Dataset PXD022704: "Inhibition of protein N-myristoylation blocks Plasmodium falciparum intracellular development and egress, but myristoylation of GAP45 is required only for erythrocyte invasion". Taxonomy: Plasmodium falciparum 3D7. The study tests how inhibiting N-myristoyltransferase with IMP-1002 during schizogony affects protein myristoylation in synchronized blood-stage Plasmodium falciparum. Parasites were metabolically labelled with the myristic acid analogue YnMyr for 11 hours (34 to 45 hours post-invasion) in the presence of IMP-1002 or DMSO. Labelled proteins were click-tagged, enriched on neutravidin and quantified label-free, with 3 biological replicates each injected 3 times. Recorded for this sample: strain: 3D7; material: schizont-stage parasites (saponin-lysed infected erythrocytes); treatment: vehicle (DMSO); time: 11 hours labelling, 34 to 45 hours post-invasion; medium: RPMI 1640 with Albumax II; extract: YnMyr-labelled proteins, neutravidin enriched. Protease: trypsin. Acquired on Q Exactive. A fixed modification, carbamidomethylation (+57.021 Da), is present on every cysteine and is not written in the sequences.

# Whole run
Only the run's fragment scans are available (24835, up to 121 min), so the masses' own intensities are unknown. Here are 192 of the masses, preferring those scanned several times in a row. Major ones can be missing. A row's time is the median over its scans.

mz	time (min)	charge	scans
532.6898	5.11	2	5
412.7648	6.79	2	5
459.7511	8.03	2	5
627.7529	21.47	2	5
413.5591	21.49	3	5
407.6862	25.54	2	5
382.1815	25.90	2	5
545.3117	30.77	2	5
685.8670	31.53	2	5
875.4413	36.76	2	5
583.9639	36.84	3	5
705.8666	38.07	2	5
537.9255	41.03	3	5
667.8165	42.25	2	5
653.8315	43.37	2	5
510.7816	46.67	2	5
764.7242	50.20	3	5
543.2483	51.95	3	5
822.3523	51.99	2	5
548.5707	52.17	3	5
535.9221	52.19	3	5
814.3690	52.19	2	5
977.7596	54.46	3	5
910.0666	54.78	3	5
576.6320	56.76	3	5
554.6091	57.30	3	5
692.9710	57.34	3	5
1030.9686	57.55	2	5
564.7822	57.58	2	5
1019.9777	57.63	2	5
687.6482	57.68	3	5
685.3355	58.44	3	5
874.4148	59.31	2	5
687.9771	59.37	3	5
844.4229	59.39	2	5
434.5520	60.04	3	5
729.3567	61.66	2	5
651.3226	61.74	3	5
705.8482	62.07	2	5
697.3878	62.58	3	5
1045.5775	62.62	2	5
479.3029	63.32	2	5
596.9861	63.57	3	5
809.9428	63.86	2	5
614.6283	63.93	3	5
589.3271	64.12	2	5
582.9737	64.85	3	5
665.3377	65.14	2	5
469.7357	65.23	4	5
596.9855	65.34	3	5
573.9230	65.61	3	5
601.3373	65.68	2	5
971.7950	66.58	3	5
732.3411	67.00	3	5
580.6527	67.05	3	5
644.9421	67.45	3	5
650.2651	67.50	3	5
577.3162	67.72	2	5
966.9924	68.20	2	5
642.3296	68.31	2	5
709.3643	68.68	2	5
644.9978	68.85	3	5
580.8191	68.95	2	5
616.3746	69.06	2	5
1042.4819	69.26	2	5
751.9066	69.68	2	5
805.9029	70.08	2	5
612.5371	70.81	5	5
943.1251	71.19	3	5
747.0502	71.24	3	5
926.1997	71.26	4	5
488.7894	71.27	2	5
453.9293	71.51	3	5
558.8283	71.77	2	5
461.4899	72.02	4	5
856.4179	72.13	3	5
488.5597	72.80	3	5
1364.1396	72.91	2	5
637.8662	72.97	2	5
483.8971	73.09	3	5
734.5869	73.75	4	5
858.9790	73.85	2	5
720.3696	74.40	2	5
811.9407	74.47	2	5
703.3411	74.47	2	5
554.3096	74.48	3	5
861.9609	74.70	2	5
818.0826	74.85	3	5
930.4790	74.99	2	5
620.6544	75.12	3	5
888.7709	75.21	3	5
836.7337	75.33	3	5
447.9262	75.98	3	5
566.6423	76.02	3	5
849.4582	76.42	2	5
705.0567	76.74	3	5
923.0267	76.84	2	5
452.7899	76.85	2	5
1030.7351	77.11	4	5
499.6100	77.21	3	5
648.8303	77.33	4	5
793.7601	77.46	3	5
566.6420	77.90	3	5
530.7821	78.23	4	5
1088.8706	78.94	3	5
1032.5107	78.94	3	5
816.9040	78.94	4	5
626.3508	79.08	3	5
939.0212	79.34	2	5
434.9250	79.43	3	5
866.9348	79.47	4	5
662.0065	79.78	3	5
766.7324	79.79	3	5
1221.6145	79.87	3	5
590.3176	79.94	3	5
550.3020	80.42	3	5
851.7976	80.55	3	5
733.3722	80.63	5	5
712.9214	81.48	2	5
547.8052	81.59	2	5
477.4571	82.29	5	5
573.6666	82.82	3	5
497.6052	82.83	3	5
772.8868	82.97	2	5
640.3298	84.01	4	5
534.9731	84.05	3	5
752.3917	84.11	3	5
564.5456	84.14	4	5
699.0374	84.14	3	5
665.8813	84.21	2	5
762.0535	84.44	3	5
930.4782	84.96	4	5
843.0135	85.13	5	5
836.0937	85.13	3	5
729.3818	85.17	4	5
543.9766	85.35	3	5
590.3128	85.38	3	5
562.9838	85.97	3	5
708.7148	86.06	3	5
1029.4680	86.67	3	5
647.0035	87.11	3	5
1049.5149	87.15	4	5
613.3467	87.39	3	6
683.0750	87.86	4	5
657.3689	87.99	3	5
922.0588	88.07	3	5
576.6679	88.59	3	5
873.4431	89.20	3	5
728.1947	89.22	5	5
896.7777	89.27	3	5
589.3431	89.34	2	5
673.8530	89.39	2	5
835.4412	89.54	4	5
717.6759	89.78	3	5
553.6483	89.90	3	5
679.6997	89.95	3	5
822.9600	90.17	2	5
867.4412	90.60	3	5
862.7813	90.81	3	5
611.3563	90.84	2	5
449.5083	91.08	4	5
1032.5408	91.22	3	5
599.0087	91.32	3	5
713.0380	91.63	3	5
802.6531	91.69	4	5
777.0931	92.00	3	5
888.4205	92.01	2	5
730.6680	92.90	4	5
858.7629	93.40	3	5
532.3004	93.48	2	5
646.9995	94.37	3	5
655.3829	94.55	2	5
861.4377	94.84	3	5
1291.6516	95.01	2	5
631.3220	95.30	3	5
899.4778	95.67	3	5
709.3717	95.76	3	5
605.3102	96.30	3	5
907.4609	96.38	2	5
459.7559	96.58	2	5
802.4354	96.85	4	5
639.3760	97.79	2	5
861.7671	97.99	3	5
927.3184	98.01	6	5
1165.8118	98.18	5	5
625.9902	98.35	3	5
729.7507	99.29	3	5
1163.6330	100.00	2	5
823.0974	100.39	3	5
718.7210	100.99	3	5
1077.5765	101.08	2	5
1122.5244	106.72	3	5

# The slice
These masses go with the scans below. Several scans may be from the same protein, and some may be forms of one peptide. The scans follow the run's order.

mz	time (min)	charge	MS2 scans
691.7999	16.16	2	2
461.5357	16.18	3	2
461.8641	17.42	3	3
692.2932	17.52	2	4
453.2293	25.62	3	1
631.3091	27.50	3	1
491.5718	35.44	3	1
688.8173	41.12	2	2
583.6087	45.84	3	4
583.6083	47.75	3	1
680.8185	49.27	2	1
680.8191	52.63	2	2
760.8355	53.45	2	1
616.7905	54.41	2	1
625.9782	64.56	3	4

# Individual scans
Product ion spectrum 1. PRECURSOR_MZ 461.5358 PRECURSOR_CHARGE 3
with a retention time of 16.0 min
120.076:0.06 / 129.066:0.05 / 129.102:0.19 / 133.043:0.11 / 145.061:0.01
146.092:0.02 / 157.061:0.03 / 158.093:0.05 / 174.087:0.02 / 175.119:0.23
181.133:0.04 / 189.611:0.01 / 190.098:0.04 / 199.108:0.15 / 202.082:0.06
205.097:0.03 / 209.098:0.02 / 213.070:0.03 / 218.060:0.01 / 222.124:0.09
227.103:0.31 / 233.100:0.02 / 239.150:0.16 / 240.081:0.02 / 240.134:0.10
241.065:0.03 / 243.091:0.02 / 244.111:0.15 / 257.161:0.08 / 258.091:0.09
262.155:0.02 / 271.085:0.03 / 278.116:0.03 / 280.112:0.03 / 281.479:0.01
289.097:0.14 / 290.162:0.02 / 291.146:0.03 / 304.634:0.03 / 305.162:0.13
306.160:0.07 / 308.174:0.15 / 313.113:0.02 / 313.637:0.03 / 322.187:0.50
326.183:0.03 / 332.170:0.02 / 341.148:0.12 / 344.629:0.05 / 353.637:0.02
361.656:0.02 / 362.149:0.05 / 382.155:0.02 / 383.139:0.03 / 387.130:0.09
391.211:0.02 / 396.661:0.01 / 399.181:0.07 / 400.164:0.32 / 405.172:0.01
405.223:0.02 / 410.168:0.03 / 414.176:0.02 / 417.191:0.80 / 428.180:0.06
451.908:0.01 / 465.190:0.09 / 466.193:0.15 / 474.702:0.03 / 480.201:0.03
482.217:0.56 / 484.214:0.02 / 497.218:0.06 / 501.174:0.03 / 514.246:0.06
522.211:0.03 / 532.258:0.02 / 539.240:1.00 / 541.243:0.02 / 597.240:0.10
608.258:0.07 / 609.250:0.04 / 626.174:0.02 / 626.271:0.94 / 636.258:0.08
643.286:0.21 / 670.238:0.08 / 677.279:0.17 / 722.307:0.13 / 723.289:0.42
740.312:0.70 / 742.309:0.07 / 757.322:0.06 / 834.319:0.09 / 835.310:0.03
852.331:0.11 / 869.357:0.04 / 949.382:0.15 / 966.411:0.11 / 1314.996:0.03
Peak identities: 175.12 -> y1 | 322.19 -> y2 | 482.22 -> y3 | 539.24 -> y4 | 626.27 -> y5 | 313.64 -> y5(2+) | 740.31 -> y6 | 869.36 -> y7 | 966.41 -> y8 | 257.16 -> b2 | 417.19 -> b3 | 209.10 -> b3(2+) | 514.25 -> b4 | 643.29 -> b5 | 158.09 -> y1-NH3 | 305.16 -> y2-NH3 | 465.19 -> y3-NH3 | 233.10 -> y3-NH3(2+) | 522.21 -> y4-NH3 | 608.26 -> y5-H2O | 609.25 -> y5-NH3 | 304.63 -> y5-H2O(2+) | 722.31 -> y6-H2O | 723.29 -> y6-NH3 | 361.66 -> y6-H2O(2+) | 362.15 -> y6-NH3(2+) | 852.33 -> y7-NH3 | 949.38 -> y8-NH3 | 474.70 -> y8-H2O(2+) | 239.15 -> b2-H2O | 240.13 -> b2-NH3 | 399.18 -> b3-H2O | 400.16 -> b3-NH3 | 497.22 -> b4-NH3 | 414.18 -> b7-NH3(2+) | 145.06 -> internal-SG | 174.09 -> internal-NS-CO | 199.11 -> internal-PE-CO | 202.08 -> internal-NS | 218.06 -> internal-GC | 227.10 -> internal-PE | 258.09 -> internal-CP | 289.10 -> internal-QC | 341.15 -> internal-PEN | 387.13 -> internal-CPE | 428.18 -> internal-PENS | 501.17 -> internal-CPEN | 133.04 -> imm C(cam)
Peptide candidates: {"KQCPENSGCFR": "very strong, 99%"}
Source protein: Merozoite surface protein 1 (MSP1, Q8I0U8)

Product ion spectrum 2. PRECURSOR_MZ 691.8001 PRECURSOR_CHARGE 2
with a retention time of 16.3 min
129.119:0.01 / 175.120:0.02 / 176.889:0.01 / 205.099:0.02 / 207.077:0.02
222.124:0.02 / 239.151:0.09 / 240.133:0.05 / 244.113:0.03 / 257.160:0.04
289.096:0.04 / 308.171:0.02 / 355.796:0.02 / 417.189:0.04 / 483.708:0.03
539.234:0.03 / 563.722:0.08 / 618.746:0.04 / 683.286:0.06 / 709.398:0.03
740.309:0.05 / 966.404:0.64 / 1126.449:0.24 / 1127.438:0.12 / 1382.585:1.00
The same neutral mass as scan 1, in a different charge state and at about the same time. Shared peaks include that scan's b2, b3, y1, y4, y6 and y8.
Peak identities: 175.12 -> y1 | 539.23 -> y4 | 740.31 -> y6 | 966.40 -> y8 | 483.71 -> y8(2+) | 1126.45 -> y9 | 563.72 -> y9(2+) | 257.16 -> b2 | 417.19 -> b3 | 618.75 -> y10-H2O(2+) | 239.15 -> b2-H2O | 240.13 -> b2-NH3 | 683.29 -> precursor-NH3(2+) | 1382.59 -> precursor | 289.10 -> internal-QC
Peptide candidates: {"KQCPENSGCFR": "very strong, 99%"}
Source protein: Merozoite surface protein 1 (MSP1, Q8I0U8)

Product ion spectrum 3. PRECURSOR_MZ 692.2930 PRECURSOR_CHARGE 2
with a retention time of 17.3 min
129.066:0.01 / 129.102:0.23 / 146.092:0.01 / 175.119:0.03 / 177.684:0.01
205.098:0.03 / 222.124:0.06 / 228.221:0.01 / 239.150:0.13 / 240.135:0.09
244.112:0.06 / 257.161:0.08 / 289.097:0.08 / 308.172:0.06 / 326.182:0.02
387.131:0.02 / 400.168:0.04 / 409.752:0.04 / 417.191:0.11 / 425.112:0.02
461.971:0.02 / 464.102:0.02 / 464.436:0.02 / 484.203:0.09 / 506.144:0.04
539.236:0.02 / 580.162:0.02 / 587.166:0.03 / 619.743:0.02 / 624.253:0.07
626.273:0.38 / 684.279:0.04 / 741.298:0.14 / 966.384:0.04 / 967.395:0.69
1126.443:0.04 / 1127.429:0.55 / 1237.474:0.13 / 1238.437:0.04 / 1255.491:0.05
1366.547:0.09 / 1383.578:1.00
Compared with scan 2, the neutral mass is about 0.99 Da heavier. Shared peaks include that scan's b2, b3, y1 and y4. Shifted by that mass, divided by the ion's charge: that scan's y6 to 741.30, y8 to 967.40, y8(2+) to 484.20, y9 to 1127.43.
Peak identities: 175.12 -> y1 | 539.24 -> y4 | 626.27 -> y5 | 741.30 -> y6 | 967.40 -> y8 | 484.20 -> y8(2+) | 1127.43 -> y9 | 1255.49 -> y10 | 257.16 -> b2 | 417.19 -> b3 | 1237.47 -> y10-H2O | 239.15 -> b2-H2O | 240.14 -> b2-NH3 | 400.17 -> b3-NH3 | 1383.58 -> precursor | 289.10 -> internal-QC | 387.13 -> internal-CPE
Peptide candidates: {"KQCPEN[+0.9840]SGCFR": "very strong, 99%"}
Source protein: Merozoite surface protein 1 (MSP1, Q8I0U8)

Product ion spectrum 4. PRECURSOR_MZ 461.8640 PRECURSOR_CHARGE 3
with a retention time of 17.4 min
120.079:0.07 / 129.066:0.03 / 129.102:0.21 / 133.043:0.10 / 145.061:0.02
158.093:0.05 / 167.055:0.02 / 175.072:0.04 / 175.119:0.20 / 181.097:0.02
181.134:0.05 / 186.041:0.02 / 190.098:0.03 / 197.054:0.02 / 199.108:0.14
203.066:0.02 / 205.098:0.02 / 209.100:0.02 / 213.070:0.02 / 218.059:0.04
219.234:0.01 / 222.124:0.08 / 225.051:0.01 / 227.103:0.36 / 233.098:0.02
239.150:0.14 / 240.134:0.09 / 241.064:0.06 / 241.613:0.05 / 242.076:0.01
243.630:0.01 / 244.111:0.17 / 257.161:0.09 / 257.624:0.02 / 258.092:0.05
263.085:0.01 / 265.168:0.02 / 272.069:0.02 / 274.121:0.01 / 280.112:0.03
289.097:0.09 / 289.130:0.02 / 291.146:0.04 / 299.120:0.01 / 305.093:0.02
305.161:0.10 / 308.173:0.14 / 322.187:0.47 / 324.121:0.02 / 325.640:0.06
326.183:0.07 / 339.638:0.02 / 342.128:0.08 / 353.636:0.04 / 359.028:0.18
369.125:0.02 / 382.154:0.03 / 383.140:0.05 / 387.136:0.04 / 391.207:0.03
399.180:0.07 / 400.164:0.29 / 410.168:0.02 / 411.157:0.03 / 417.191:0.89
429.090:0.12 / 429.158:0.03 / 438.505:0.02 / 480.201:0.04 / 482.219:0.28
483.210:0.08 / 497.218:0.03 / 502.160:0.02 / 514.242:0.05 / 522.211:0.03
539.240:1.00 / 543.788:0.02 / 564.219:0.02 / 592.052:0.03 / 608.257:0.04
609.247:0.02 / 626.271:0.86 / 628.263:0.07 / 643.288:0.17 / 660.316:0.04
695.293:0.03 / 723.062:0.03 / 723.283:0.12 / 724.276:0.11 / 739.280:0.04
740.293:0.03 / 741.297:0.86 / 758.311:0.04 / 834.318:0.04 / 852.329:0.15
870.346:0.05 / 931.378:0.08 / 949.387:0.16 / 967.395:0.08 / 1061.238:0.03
Same neutral mass as scan 3, in a different charge state and at about the same time. Shared peaks include scan 3's b2, b3, y1, y4, y5, y6 and y8.
Peak identities: 175.12 -> y1 | 322.19 -> y2 | 482.22 -> y3 | 241.61 -> y3(2+) | 539.24 -> y4 | 626.27 -> y5 | 741.30 -> y6 | 870.35 -> y7 | 967.40 -> y8 | 564.22 -> y9(2+) | 257.16 -> b2 | 417.19 -> b3 | 209.10 -> b3(2+) | 514.24 -> b4 | 257.62 -> b4(2+) | 643.29 -> b5 | 758.31 -> b6 | 158.09 -> y1-NH3 | 305.16 -> y2-NH3 | 233.10 -> y3-NH3(2+) | 522.21 -> y4-NH3 | 608.26 -> y5-H2O | 609.25 -> y5-NH3 | 723.28 -> y6-H2O | 724.28 -> y6-NH3 | 852.33 -> y7-H2O | 949.39 -> y8-H2O | 239.15 -> b2-H2O | 240.13 -> b2-NH3 | 120.08 -> b2-H2O(2+) | 399.18 -> b3-H2O | 400.16 -> b3-NH3 | 497.22 -> b4-NH3 | 145.06 -> internal-SG | 175.07 -> internal-N[+0.9840]S-CO | 199.11 -> internal-PE-CO | 203.07 -> internal-N[+0.9840]S | 218.06 -> internal-GC | 227.10 -> internal-PE | 258.09 -> internal-CP | 289.10 -> internal-QC | 305.09 -> internal-SGC | 324.12 -> internal-PEN[+0.9840]-H2O | 342.13 -> internal-PEN[+0.9840] | 369.13 -> internal-CPE-H2O | 387.14 -> internal-CPE | 429.16 -> internal-PEN[+0.9840]S | 502.16 -> internal-CPEN[+0.9840] | 133.04 -> imm C(cam)
Peptide candidates: {"KQCPEN[+0.9840]SGCFR": "very strong, 99%"}
Source protein: Merozoite surface protein 1 (MSP1, Q8I0U8)

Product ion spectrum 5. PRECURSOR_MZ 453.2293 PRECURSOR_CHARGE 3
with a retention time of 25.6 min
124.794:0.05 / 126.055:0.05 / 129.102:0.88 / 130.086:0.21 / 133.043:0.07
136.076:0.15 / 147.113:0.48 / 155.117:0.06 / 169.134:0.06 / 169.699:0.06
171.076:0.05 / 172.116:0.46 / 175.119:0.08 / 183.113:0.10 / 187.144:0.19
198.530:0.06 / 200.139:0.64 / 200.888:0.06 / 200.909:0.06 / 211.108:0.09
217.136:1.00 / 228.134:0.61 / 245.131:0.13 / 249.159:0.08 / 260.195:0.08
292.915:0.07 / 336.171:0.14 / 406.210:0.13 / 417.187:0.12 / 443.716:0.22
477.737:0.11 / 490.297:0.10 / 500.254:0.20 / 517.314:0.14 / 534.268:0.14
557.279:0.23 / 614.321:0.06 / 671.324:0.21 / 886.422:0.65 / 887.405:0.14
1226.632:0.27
Peak identities: 147.11 -> y1 | 406.21 -> y3 | 534.27 -> y4 | 671.32 -> y5 | 336.17 -> y5(2+) | 886.42 -> y7 | 443.72 -> y7(2+) | 500.25 -> y8(2+) | 557.28 -> y9(2+) | 1226.63 -> y10 | 245.13 -> b2 | 129.10 -> y1-H2O | 130.09 -> y1-NH3 | 217.14 -> a2 | 200.14 -> internal-LN-CO | 228.13 -> internal-LN | 133.04 -> imm C(cam)
Peptide candidates: {"MLNISQHQCVK": "very strong, 99%"}
Source protein: Merozoite surface protein 1 (MSP1, Q8I0U8)

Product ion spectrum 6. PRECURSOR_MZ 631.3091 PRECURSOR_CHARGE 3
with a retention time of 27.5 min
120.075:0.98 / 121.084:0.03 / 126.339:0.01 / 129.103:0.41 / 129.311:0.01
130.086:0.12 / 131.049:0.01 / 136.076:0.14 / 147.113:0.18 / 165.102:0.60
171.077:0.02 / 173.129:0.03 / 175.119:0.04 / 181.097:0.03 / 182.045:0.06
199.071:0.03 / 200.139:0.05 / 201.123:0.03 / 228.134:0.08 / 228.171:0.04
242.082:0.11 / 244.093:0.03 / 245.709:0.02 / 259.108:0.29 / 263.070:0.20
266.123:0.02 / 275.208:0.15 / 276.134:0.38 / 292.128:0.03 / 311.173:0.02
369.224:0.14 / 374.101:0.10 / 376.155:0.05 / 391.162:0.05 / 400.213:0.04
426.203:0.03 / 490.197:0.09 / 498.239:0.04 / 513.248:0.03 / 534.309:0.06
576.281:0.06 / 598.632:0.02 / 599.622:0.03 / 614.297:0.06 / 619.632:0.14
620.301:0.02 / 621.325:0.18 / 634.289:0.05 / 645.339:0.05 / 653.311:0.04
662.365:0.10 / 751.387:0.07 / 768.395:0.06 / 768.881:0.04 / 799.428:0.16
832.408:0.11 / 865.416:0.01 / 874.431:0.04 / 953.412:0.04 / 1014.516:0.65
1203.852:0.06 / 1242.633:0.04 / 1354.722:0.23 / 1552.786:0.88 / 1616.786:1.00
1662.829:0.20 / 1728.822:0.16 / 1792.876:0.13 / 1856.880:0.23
Peak identities: 147.11 -> y1 | 275.21 -> y2 | 534.31 -> y4 | 662.37 -> y5 | 799.43 -> y6 | 400.21 -> y6(2+) | 1014.52 -> y8 | 621.33 -> y10(2+) | 1354.72 -> y11 | 751.39 -> y12(2+) | 1616.79 -> y13 | 276.13 -> b2 | 391.16 -> b3 | 129.10 -> y1-H2O | 130.09 -> y1-NH3 | 645.34 -> y5-NH3 | 1552.79 -> y13-CH4SO | 259.11 -> b2-NH3 | 376.16 -> internal-DM[+15.9949]L | 490.20 -> internal-DM[+15.9949]LN
Peptide candidates: {"FQDM[+15.9949]LNISQHQCVKK": "very strong, 99%"}
Source protein: Merozoite surface protein 1 (MSP1, Q8I0U8)

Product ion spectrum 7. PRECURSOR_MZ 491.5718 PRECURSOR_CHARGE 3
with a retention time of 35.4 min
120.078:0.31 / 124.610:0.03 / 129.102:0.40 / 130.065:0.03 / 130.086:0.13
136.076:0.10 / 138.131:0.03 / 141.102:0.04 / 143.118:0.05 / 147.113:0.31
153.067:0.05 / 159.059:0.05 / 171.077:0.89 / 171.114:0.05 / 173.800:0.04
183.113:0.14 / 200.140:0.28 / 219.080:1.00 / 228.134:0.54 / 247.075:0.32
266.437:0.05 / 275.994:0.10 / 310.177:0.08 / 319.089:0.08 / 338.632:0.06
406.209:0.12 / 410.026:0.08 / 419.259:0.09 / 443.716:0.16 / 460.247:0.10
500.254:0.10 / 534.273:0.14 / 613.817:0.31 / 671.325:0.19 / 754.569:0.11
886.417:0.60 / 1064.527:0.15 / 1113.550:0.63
Against scan 5, the neutral mass is about 115.03 Da heavier. Shared peaks include that scan's y1, y3, y4, y5, y7, y7(2+) and y8(2+).
Peak identities: 147.11 -> y1 | 406.21 -> y3 | 534.27 -> y4 | 671.33 -> y5 | 886.42 -> y7 | 443.72 -> y7(2+) | 500.25 -> y8(2+) | 1113.55 -> y9 | 613.82 -> y10(2+) | 247.08 -> b2 | 129.10 -> y1-H2O | 130.09 -> y1-NH3 | 219.08 -> a2 | 200.14 -> internal-LN-CO | 228.13 -> internal-LN
Peptide candidates: {"DMLNISQHQCVK": "very strong, 99%"}
Source protein: Merozoite surface protein 1 (MSP1, Q8I0U8)

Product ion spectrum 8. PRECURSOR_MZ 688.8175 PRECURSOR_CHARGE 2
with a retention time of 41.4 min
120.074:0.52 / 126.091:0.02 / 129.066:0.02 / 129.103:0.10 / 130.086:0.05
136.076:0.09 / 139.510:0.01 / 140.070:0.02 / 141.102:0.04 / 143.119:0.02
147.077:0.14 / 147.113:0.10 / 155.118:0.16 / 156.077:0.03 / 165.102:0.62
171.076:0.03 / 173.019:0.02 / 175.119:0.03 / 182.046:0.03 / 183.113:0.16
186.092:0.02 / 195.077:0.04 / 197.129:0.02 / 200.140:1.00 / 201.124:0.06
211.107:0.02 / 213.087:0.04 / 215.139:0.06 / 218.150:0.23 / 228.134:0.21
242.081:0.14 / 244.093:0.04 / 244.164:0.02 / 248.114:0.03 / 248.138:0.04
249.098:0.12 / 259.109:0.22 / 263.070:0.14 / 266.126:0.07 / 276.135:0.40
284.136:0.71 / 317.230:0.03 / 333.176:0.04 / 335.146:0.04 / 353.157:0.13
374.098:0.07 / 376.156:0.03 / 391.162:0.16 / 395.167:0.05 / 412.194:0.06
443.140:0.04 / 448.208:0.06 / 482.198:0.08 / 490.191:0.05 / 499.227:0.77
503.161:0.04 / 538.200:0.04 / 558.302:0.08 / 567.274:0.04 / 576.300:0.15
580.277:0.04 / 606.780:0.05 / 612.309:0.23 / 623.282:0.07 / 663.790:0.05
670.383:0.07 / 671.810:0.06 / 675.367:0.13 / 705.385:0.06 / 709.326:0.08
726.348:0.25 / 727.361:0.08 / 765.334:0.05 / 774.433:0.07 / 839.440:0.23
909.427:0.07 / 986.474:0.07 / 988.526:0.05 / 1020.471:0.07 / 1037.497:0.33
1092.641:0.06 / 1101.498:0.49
Against scan 6, the neutral mass is about 515.29 Da lighter. Shared peaks include that scan's b2 and b3. Moved by the same mass: scan 6's y5 to 147.08 (y1 here), y6 to 284.14 (y2 here), y8 to 499.23 (y4 here), y11 to 839.44 (y7 here), y13 to 1101.50 (y9 here).
Peak identities: 147.08 -> y1 | 284.14 -> y2 | 412.19 -> y3 | 499.23 -> y4 | 612.31 -> y5 | 726.35 -> y6 | 839.44 -> y7 | 986.47 -> y8 | 1101.50 -> y9 | 276.14 -> b2 | 391.16 -> b3 | 538.20 -> b4 | 129.07 -> y1-H2O | 266.13 -> y2-H2O | 395.17 -> y3-NH3 | 482.20 -> y4-NH3 | 709.33 -> y6-NH3 | 1037.50 -> y9-CH4SO | 259.11 -> b2-NH3 | 606.78 -> b10-H2O(2+) | 248.14 -> a2 | 335.15 -> internal-SQH-H2O | 353.16 -> internal-SQH | 376.16 -> internal-DM[+15.9949]L
Peptide candidates: {"FQDM[+15.9949]LNISQHQ": "very strong, 99%"}
Source protein: Merozoite surface protein 1 (MSP1, Q8I0U8)

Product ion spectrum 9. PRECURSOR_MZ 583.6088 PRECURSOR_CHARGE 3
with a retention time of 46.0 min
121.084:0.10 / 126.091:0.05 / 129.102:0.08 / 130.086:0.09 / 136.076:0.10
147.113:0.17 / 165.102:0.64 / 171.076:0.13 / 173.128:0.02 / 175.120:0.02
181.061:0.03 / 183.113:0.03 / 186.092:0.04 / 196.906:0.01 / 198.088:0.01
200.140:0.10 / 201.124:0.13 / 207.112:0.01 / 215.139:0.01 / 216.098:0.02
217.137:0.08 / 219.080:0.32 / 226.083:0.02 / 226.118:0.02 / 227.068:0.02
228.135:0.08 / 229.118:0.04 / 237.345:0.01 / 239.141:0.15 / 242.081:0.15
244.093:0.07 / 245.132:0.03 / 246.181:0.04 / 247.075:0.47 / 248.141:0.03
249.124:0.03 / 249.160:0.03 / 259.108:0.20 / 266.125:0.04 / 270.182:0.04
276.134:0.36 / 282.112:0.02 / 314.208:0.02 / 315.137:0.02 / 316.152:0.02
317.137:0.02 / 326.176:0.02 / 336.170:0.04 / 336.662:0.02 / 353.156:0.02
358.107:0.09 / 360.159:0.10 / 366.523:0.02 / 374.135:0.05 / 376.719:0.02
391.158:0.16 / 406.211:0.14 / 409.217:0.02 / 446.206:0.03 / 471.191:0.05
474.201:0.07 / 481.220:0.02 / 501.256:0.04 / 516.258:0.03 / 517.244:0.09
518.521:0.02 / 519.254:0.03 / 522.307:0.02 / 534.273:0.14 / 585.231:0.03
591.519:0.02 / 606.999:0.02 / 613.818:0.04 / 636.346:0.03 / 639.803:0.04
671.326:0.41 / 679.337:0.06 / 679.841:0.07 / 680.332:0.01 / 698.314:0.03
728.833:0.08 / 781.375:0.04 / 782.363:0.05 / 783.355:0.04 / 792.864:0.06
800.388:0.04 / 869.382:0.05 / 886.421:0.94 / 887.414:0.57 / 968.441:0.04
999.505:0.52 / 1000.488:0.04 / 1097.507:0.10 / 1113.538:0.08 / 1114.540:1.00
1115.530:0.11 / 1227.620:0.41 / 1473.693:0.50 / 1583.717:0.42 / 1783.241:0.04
Relative to scan 7, the neutral mass is about 276.11 Da heavier. Recurring here: scan 7's y1, y3, y4, y5 and y7.
Peak identities: 147.11 -> y1 | 246.18 -> y2 | 406.21 -> y3 | 534.27 -> y4 | 671.33 -> y5 | 336.17 -> y5(2+) | 886.42 -> y7 | 999.51 -> y8 | 1114.54 -> y9 | 1227.62 -> y10 | 679.84 -> y11(2+) | 1473.69 -> y12 | 276.13 -> b2 | 391.16 -> b3 | 129.10 -> y1-H2O | 130.09 -> y1-NH3 | 516.26 -> y4-H2O | 517.24 -> y4-NH3 | 782.36 -> y6-NH3 | 869.38 -> y7-NH3 | 1097.51 -> y9-NH3 | 728.83 -> y12-NH3(2+) | 1583.72 -> y13-H2O | 259.11 -> b2-NH3 | 374.14 -> b3-NH3 | 792.86 -> b13-H2O(2+) | 248.14 -> a2 | 173.13 -> internal-IS-CO | 183.11 -> internal-IS-H2O | 198.09 -> internal-SQ-H2O | 201.12 -> internal-IS | 216.10 -> internal-SQ | 217.14 -> internal-ML-CO | 219.08 -> internal-DM-CO | 229.12 -> internal-LN[+0.9840] | 244.09 -> internal-QD | 245.13 -> internal-ML | 247.08 -> internal-DM | 266.13 -> internal-QH | 316.15 -> internal-N[+0.9840]IS | 353.16 -> internal-SQH | 360.16 -> internal-DML | 481.22 -> internal-SQHQ
Peptide candidates: {"FQDMLN[+0.9840]ISQHQCVK": "weak, 50%", "FQDMLNISQ[+0.9840]HQCVK": "weak, 45%"}
Positional isomers that this scan does not fully resolve.
Source protein: Merozoite surface protein 1 (MSP1, Q8I0U8)

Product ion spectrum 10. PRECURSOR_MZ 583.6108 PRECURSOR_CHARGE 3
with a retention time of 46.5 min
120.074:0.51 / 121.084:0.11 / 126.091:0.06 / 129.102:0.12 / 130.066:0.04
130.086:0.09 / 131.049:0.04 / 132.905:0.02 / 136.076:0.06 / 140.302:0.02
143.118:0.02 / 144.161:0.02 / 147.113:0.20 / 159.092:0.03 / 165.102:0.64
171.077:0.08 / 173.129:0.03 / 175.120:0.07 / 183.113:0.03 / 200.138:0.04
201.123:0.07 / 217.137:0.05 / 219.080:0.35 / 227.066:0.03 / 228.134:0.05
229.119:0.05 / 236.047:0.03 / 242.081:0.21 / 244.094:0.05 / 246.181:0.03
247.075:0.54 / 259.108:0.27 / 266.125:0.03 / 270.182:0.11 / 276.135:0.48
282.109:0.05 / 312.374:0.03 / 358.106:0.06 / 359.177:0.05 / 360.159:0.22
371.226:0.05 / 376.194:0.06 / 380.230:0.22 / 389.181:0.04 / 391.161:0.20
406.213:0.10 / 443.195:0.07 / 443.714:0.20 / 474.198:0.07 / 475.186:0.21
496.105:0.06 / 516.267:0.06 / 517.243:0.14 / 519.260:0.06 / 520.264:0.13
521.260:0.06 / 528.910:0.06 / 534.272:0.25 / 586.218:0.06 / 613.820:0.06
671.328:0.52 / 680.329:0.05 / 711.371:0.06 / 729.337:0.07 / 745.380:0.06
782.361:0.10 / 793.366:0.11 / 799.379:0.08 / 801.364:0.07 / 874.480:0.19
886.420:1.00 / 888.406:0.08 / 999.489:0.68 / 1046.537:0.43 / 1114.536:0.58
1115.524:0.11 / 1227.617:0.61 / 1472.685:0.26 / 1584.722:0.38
Relative to scan 7, this peptide measures about 276.12 Da heavier. Recurring here: that scan's y1, y3, y4, y5, y7 and y7(2+).
Peak identities: 147.11 -> y1 | 246.18 -> y2 | 406.21 -> y3 | 534.27 -> y4 | 671.33 -> y5 | 886.42 -> y7 | 443.71 -> y7(2+) | 1114.54 -> y9 | 1227.62 -> y10 | 276.14 -> b2 | 391.16 -> b3 | 129.10 -> y1-H2O | 130.09 -> y1-NH3 | 389.18 -> y3-NH3 | 517.24 -> y4-NH3 | 782.36 -> y6-NH3 | 259.11 -> b2-NH3 | 173.13 -> internal-IS-CO | 183.11 -> internal-IS-H2O | 201.12 -> internal-IS | 219.08 -> internal-DM-CO | 229.12 -> internal-LN[+0.9840] | 244.09 -> internal-QD | 247.08 -> internal-DM | 266.13 -> internal-QH | 360.16 -> internal-DML | 475.19 -> internal-DMLN[+0.9840]
Peptide candidates: {"FQDMLN[+0.9840]ISQHQCVK": "moderate, 80%", "FQDMLNISQHQCVK isolated at M+1": "very weak, 5%"}
The 1 Da shift has two readings: isotope or deamidation.
Source protein: Merozoite surface protein 1 (MSP1, Q8I0U8)

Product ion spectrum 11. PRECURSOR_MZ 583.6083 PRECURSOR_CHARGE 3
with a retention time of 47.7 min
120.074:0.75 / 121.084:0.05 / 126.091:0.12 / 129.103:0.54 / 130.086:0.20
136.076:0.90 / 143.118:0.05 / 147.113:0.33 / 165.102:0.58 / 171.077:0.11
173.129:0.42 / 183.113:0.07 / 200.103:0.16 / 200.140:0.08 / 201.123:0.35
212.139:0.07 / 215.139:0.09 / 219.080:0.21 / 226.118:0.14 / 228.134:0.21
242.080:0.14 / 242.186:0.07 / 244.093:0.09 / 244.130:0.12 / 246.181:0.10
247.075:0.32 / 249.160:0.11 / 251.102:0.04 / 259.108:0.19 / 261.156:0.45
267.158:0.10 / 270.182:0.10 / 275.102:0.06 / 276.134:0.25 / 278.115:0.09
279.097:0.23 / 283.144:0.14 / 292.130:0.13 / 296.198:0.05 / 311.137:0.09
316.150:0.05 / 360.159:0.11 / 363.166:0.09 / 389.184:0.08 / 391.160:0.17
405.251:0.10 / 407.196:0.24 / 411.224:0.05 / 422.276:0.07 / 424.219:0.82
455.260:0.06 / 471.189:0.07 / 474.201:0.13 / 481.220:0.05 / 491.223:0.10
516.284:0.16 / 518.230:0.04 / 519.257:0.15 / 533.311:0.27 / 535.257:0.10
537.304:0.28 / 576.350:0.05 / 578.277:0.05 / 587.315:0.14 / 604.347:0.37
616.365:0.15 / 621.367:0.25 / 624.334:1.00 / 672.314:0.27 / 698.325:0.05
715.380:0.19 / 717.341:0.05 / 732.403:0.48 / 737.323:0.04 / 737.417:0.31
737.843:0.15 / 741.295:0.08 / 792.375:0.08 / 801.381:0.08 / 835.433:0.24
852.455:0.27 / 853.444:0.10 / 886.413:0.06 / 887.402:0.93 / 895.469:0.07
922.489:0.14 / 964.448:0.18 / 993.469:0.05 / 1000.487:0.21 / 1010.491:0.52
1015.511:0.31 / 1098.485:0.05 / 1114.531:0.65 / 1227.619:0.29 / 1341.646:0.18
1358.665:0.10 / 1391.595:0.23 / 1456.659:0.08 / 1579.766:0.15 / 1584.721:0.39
Against scan 6, the neutral mass is about 143.10 Da lighter. Recurring here: scan 6's b2, b3 and y1.
Peak identities: 147.11 -> y1 | 246.18 -> y2 | 535.26 -> y4 | 672.31 -> y5 | 887.40 -> y7 | 1000.49 -> y8 | 1114.53 -> y9 | 1227.62 -> y10 | 1358.67 -> y11 | 801.38 -> y13(2+) | 276.13 -> b2 | 391.16 -> b3 | 129.10 -> y1-H2O | 130.09 -> y1-NH3 | 389.18 -> y3-NH3 | 518.23 -> y4-NH3 | 1341.65 -> y11-NH3 | 1456.66 -> y12-NH3 | 792.38 -> y13-H2O(2+) | 259.11 -> b2-NH3 | 363.17 -> a3 | 360.16 -> internal-DML | 474.20 -> internal-DMLN
Peptide candidates: {"FQDMLNISQHQ[+0.9840]CVK": "strong, 90%"}
Source protein: Merozoite surface protein 1 (MSP1, Q8I0U8)

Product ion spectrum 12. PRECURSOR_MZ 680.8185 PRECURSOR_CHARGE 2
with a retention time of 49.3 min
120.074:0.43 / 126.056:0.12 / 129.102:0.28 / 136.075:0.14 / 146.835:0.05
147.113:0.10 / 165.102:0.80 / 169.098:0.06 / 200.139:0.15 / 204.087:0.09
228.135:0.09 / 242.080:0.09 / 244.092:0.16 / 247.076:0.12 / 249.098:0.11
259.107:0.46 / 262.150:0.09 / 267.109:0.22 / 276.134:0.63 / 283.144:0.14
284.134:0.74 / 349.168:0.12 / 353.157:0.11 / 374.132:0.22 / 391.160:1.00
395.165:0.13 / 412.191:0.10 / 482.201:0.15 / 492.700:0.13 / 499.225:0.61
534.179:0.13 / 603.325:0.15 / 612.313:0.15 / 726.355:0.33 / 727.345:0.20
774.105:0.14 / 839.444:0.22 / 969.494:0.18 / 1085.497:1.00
Compared with scan 8, this peptide measures about 16.00 Da lighter. The peaks in common include scan 8's b2, b3, y2, y3, y4, y5, y6 and y7. Shifted by that mass: scan 8's y9 to 1085.50.
Peak identities: 284.13 -> y2 | 412.19 -> y3 | 499.23 -> y4 | 612.31 -> y5 | 726.36 -> y6 | 839.44 -> y7 | 1085.50 -> y9 | 276.13 -> b2 | 391.16 -> b3 | 267.11 -> y2-NH3 | 395.17 -> y3-NH3 | 482.20 -> y4-NH3 | 259.11 -> b2-NH3 | 374.13 -> b3-NH3 | 200.14 -> internal-LN-CO | 228.14 -> internal-LN | 244.09 -> internal-QD | 247.08 -> internal-DM | 353.16 -> internal-SQH
Peptide candidates: {"FQDMLNISQHQ": "very strong, 99%"}
Source protein: Merozoite surface protein 1 (MSP1, Q8I0U8)

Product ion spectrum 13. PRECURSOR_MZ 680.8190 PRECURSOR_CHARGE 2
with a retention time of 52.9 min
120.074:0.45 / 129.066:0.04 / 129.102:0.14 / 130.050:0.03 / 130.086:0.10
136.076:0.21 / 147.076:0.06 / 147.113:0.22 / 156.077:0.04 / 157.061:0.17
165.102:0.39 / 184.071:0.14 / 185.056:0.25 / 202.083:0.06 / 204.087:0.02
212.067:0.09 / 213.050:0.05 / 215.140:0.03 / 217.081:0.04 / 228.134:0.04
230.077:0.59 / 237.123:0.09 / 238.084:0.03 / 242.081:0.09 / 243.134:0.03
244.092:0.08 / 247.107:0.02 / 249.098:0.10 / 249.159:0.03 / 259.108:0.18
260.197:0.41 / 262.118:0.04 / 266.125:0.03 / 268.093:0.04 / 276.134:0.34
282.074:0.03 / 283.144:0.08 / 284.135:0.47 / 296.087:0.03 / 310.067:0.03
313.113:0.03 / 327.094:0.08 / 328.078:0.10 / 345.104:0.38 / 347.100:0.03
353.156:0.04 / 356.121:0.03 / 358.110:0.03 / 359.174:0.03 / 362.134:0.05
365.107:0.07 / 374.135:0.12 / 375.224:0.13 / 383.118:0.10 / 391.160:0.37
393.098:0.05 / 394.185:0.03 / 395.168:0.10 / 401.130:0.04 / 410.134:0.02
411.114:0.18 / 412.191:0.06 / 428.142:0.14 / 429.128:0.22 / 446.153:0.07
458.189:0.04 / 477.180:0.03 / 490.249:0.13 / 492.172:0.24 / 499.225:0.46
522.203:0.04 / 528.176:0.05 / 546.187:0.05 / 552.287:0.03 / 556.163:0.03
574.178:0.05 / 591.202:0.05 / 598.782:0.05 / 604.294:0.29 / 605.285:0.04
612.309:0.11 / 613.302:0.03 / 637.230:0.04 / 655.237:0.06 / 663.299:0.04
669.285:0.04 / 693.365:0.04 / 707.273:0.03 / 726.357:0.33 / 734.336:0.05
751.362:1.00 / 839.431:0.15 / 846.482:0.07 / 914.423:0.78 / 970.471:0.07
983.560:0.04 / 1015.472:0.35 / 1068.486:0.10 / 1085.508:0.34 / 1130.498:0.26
The same precursor as scan 12, but 4 min later. Recurring here: that scan's b3, y2, y3, y4, y5, y6, y7 and y9.
Peak identities: 147.08 -> y1 | 284.14 -> y2 | 412.19 -> y3 | 499.23 -> y4 | 612.31 -> y5 | 726.36 -> y6 | 839.43 -> y7 | 970.47 -> y8 | 1085.51 -> y9 | 276.13 -> b2 | 391.16 -> b3 | 522.20 -> b4 | 129.07 -> y1-H2O | 130.05 -> y1-NH3 | 266.13 -> y2-H2O | 394.19 -> y3-H2O | 395.17 -> y3-NH3 | 1068.49 -> y9-NH3 | 259.11 -> b2-NH3 | 374.14 -> b3-NH3 | 598.78 -> b10-H2O(2+) | 353.16 -> internal-SQH | 359.17 -> internal-MLN
Peptide candidates: {"FQDMLNISQHQ": "very strong, 99%"}
Source protein: Merozoite surface protein 1 (MSP1, Q8I0U8)

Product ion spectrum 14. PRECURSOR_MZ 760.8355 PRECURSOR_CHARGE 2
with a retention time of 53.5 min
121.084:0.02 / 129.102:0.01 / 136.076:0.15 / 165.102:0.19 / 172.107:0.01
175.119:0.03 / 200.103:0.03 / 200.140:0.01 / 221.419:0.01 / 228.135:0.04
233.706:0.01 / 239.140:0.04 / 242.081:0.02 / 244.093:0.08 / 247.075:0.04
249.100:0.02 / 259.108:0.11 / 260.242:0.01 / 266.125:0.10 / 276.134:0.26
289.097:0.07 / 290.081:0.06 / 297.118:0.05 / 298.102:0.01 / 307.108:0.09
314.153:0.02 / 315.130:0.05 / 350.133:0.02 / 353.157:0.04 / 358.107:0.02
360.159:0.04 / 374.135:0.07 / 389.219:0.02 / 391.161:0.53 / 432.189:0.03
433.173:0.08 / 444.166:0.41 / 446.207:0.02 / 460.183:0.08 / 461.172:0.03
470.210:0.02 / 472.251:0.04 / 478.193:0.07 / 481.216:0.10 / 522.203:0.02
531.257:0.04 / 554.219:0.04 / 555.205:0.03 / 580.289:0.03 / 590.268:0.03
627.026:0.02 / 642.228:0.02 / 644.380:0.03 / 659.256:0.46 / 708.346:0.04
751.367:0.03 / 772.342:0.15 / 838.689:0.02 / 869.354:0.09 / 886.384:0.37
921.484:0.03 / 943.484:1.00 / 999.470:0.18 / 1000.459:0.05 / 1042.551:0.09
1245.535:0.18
Against scan 13, this peptide measures about 160.03 Da heavier. Recurring here: scan 13's b2, b3 and b4. Shifted by that mass: that scan's y1 to 307.11 (y2 here), y2 to 444.17 (y3 here), y4 to 659.26 (y5 here), y5 to 772.34 (y6 here), y6 to 886.38 (y7 here).
Peak identities: 307.11 -> y2 | 444.17 -> y3 | 659.26 -> y5 | 772.34 -> y6 | 886.38 -> y7 | 999.47 -> y8 | 1245.54 -> y10 | 276.13 -> b2 | 391.16 -> b3 | 522.20 -> b4 | 289.10 -> y2-H2O | 290.08 -> y2-NH3 | 642.23 -> y5-NH3 | 869.35 -> y7-NH3 | 259.11 -> b2-NH3 | 374.14 -> b3-NH3 | 200.14 -> internal-LN-CO | 228.14 -> internal-LN | 244.09 -> internal-QD | 247.08 -> internal-DM | 266.13 -> internal-QH | 353.16 -> internal-SQH | 360.16 -> internal-DML | 481.22 -> internal-SQHQ
Peptide candidates: {"FQDMLNISQHQC": "very strong, 99%"}
Source protein: Merozoite surface protein 1 (MSP1, Q8I0U8)

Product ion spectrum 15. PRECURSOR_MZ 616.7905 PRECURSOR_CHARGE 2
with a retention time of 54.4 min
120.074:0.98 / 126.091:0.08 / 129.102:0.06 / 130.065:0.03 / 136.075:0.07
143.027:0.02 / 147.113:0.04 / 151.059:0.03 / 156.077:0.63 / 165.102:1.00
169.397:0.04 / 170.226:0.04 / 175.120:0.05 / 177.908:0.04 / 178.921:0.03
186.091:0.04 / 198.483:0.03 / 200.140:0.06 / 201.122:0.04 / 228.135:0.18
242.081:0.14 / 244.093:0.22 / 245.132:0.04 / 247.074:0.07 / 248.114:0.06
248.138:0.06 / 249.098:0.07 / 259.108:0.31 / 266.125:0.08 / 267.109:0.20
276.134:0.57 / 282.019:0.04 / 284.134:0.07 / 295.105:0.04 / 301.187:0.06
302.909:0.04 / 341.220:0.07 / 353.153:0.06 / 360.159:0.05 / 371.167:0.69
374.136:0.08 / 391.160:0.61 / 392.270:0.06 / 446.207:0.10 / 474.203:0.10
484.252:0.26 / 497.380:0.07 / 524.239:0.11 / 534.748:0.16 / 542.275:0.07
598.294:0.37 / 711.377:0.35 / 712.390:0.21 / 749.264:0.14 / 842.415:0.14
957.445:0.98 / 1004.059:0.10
Against scan 12, this peptide measures about 128.06 Da lighter. Recurring here: scan 12's b2 and b3. Shifted by that mass: scan 12's y2 to 156.08 (y1 here), y3 to 284.13 (y2 here), y4 to 371.17 (y3 here), y5 to 484.25 (y4 here), y6 to 598.29 (y5 here).
Peak identities: 156.08 -> y1 | 284.13 -> y2 | 371.17 -> y3 | 484.25 -> y4 | 598.29 -> y5 | 711.38 -> y6 | 842.42 -> y7 | 957.45 -> y8 | 276.13 -> b2 | 391.16 -> b3 | 266.13 -> y2-H2O | 267.11 -> y2-NH3 | 353.15 -> y3-H2O | 259.11 -> b2-NH3 | 374.14 -> b3-NH3 | 248.14 -> a2 | 200.14 -> internal-LN-CO | 201.12 -> internal-IS | 228.14 -> internal-LN | 244.09 -> internal-QD | 245.13 -> internal-ML | 247.07 -> internal-DM | 341.22 -> internal-LNI | 360.16 -> internal-DML | 474.20 -> internal-DMLN
Peptide candidates: {"FQDMLNISQH": "very strong, 99%"}
Source protein: Merozoite surface protein 1 (MSP1, Q8I0U8)

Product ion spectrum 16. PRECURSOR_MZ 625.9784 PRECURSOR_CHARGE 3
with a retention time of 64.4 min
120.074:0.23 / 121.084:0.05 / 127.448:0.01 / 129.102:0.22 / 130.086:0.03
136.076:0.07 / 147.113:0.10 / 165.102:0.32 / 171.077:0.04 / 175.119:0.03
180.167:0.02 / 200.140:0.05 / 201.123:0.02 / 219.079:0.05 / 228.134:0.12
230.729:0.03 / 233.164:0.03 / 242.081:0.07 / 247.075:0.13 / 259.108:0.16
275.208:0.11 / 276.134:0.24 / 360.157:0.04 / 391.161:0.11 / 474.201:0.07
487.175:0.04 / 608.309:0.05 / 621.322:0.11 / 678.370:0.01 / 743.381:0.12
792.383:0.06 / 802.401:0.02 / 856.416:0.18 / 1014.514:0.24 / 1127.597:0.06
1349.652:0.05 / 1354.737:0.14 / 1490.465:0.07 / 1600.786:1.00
Compared with scan 6, this peptide measures about 15.99 Da lighter. The peaks in common include scan 6's b2, b3, y1, y2, y8, y10(2+) and y11. Shifted by that mass, divided by the ion's charge: that scan's y12(2+) to 743.38, y13 to 1600.79.
Peak identities: 147.11 -> y1 | 275.21 -> y2 | 1014.51 -> y8 | 1127.60 -> y9 | 621.32 -> y10(2+) | 1354.74 -> y11 | 743.38 -> y12(2+) | 1600.79 -> y13 | 276.13 -> b2 | 391.16 -> b3 | 129.10 -> y1-H2O | 130.09 -> y1-NH3 | 792.38 -> y13-NH3(2+) | 259.11 -> b2-NH3 | 200.14 -> internal-LN-CO | 201.12 -> internal-IS | 219.08 -> internal-DM-CO | 228.13 -> internal-LN | 247.08 -> internal-DM | 360.16 -> internal-DML | 474.20 -> internal-DMLN
Peptide candidates: {"FQDMLNISQHQCVKK": "very strong, 99%"}
Source protein: Merozoite surface protein 1 (MSP1, Q8I0U8)

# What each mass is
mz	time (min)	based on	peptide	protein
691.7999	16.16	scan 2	KQCPENSGCFR	MSP1
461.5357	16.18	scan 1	KQCPENSGCFR	MSP1
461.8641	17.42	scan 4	KQCPEN[+0.9840]SGCFR	MSP1
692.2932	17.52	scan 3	KQCPEN[+0.9840]SGCFR	MSP1
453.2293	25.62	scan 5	MLNISQHQCVK	MSP1
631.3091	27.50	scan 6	FQDM[+15.9949]LNISQHQCVKK	MSP1
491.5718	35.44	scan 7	DMLNISQHQCVK	MSP1
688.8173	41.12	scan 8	FQDM[+15.9949]LNISQHQ	MSP1
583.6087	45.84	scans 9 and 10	FQDMLN[+0.9840]ISQHQCVK (uncertain)	MSP1
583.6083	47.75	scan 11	FQDMLNISQHQ[+0.9840]CVK	MSP1
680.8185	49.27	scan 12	FQDMLNISQHQ	MSP1
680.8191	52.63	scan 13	FQDMLNISQHQ	MSP1
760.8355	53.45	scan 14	FQDMLNISQHQC	MSP1
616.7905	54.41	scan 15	FQDMLNISQH	MSP1
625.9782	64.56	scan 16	FQDMLNISQHQCVKK	MSP1

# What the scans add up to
- Scans 1, 2, 3, 4, 5, 6, 7, 8, 9, 10, 11, 12, 13, 14, 15 and 16: 8 peptides of Merozoite surface protein 1 (MSP1, Q8I0U8). These scans cover residues 1602-1626 of its 1720 residues.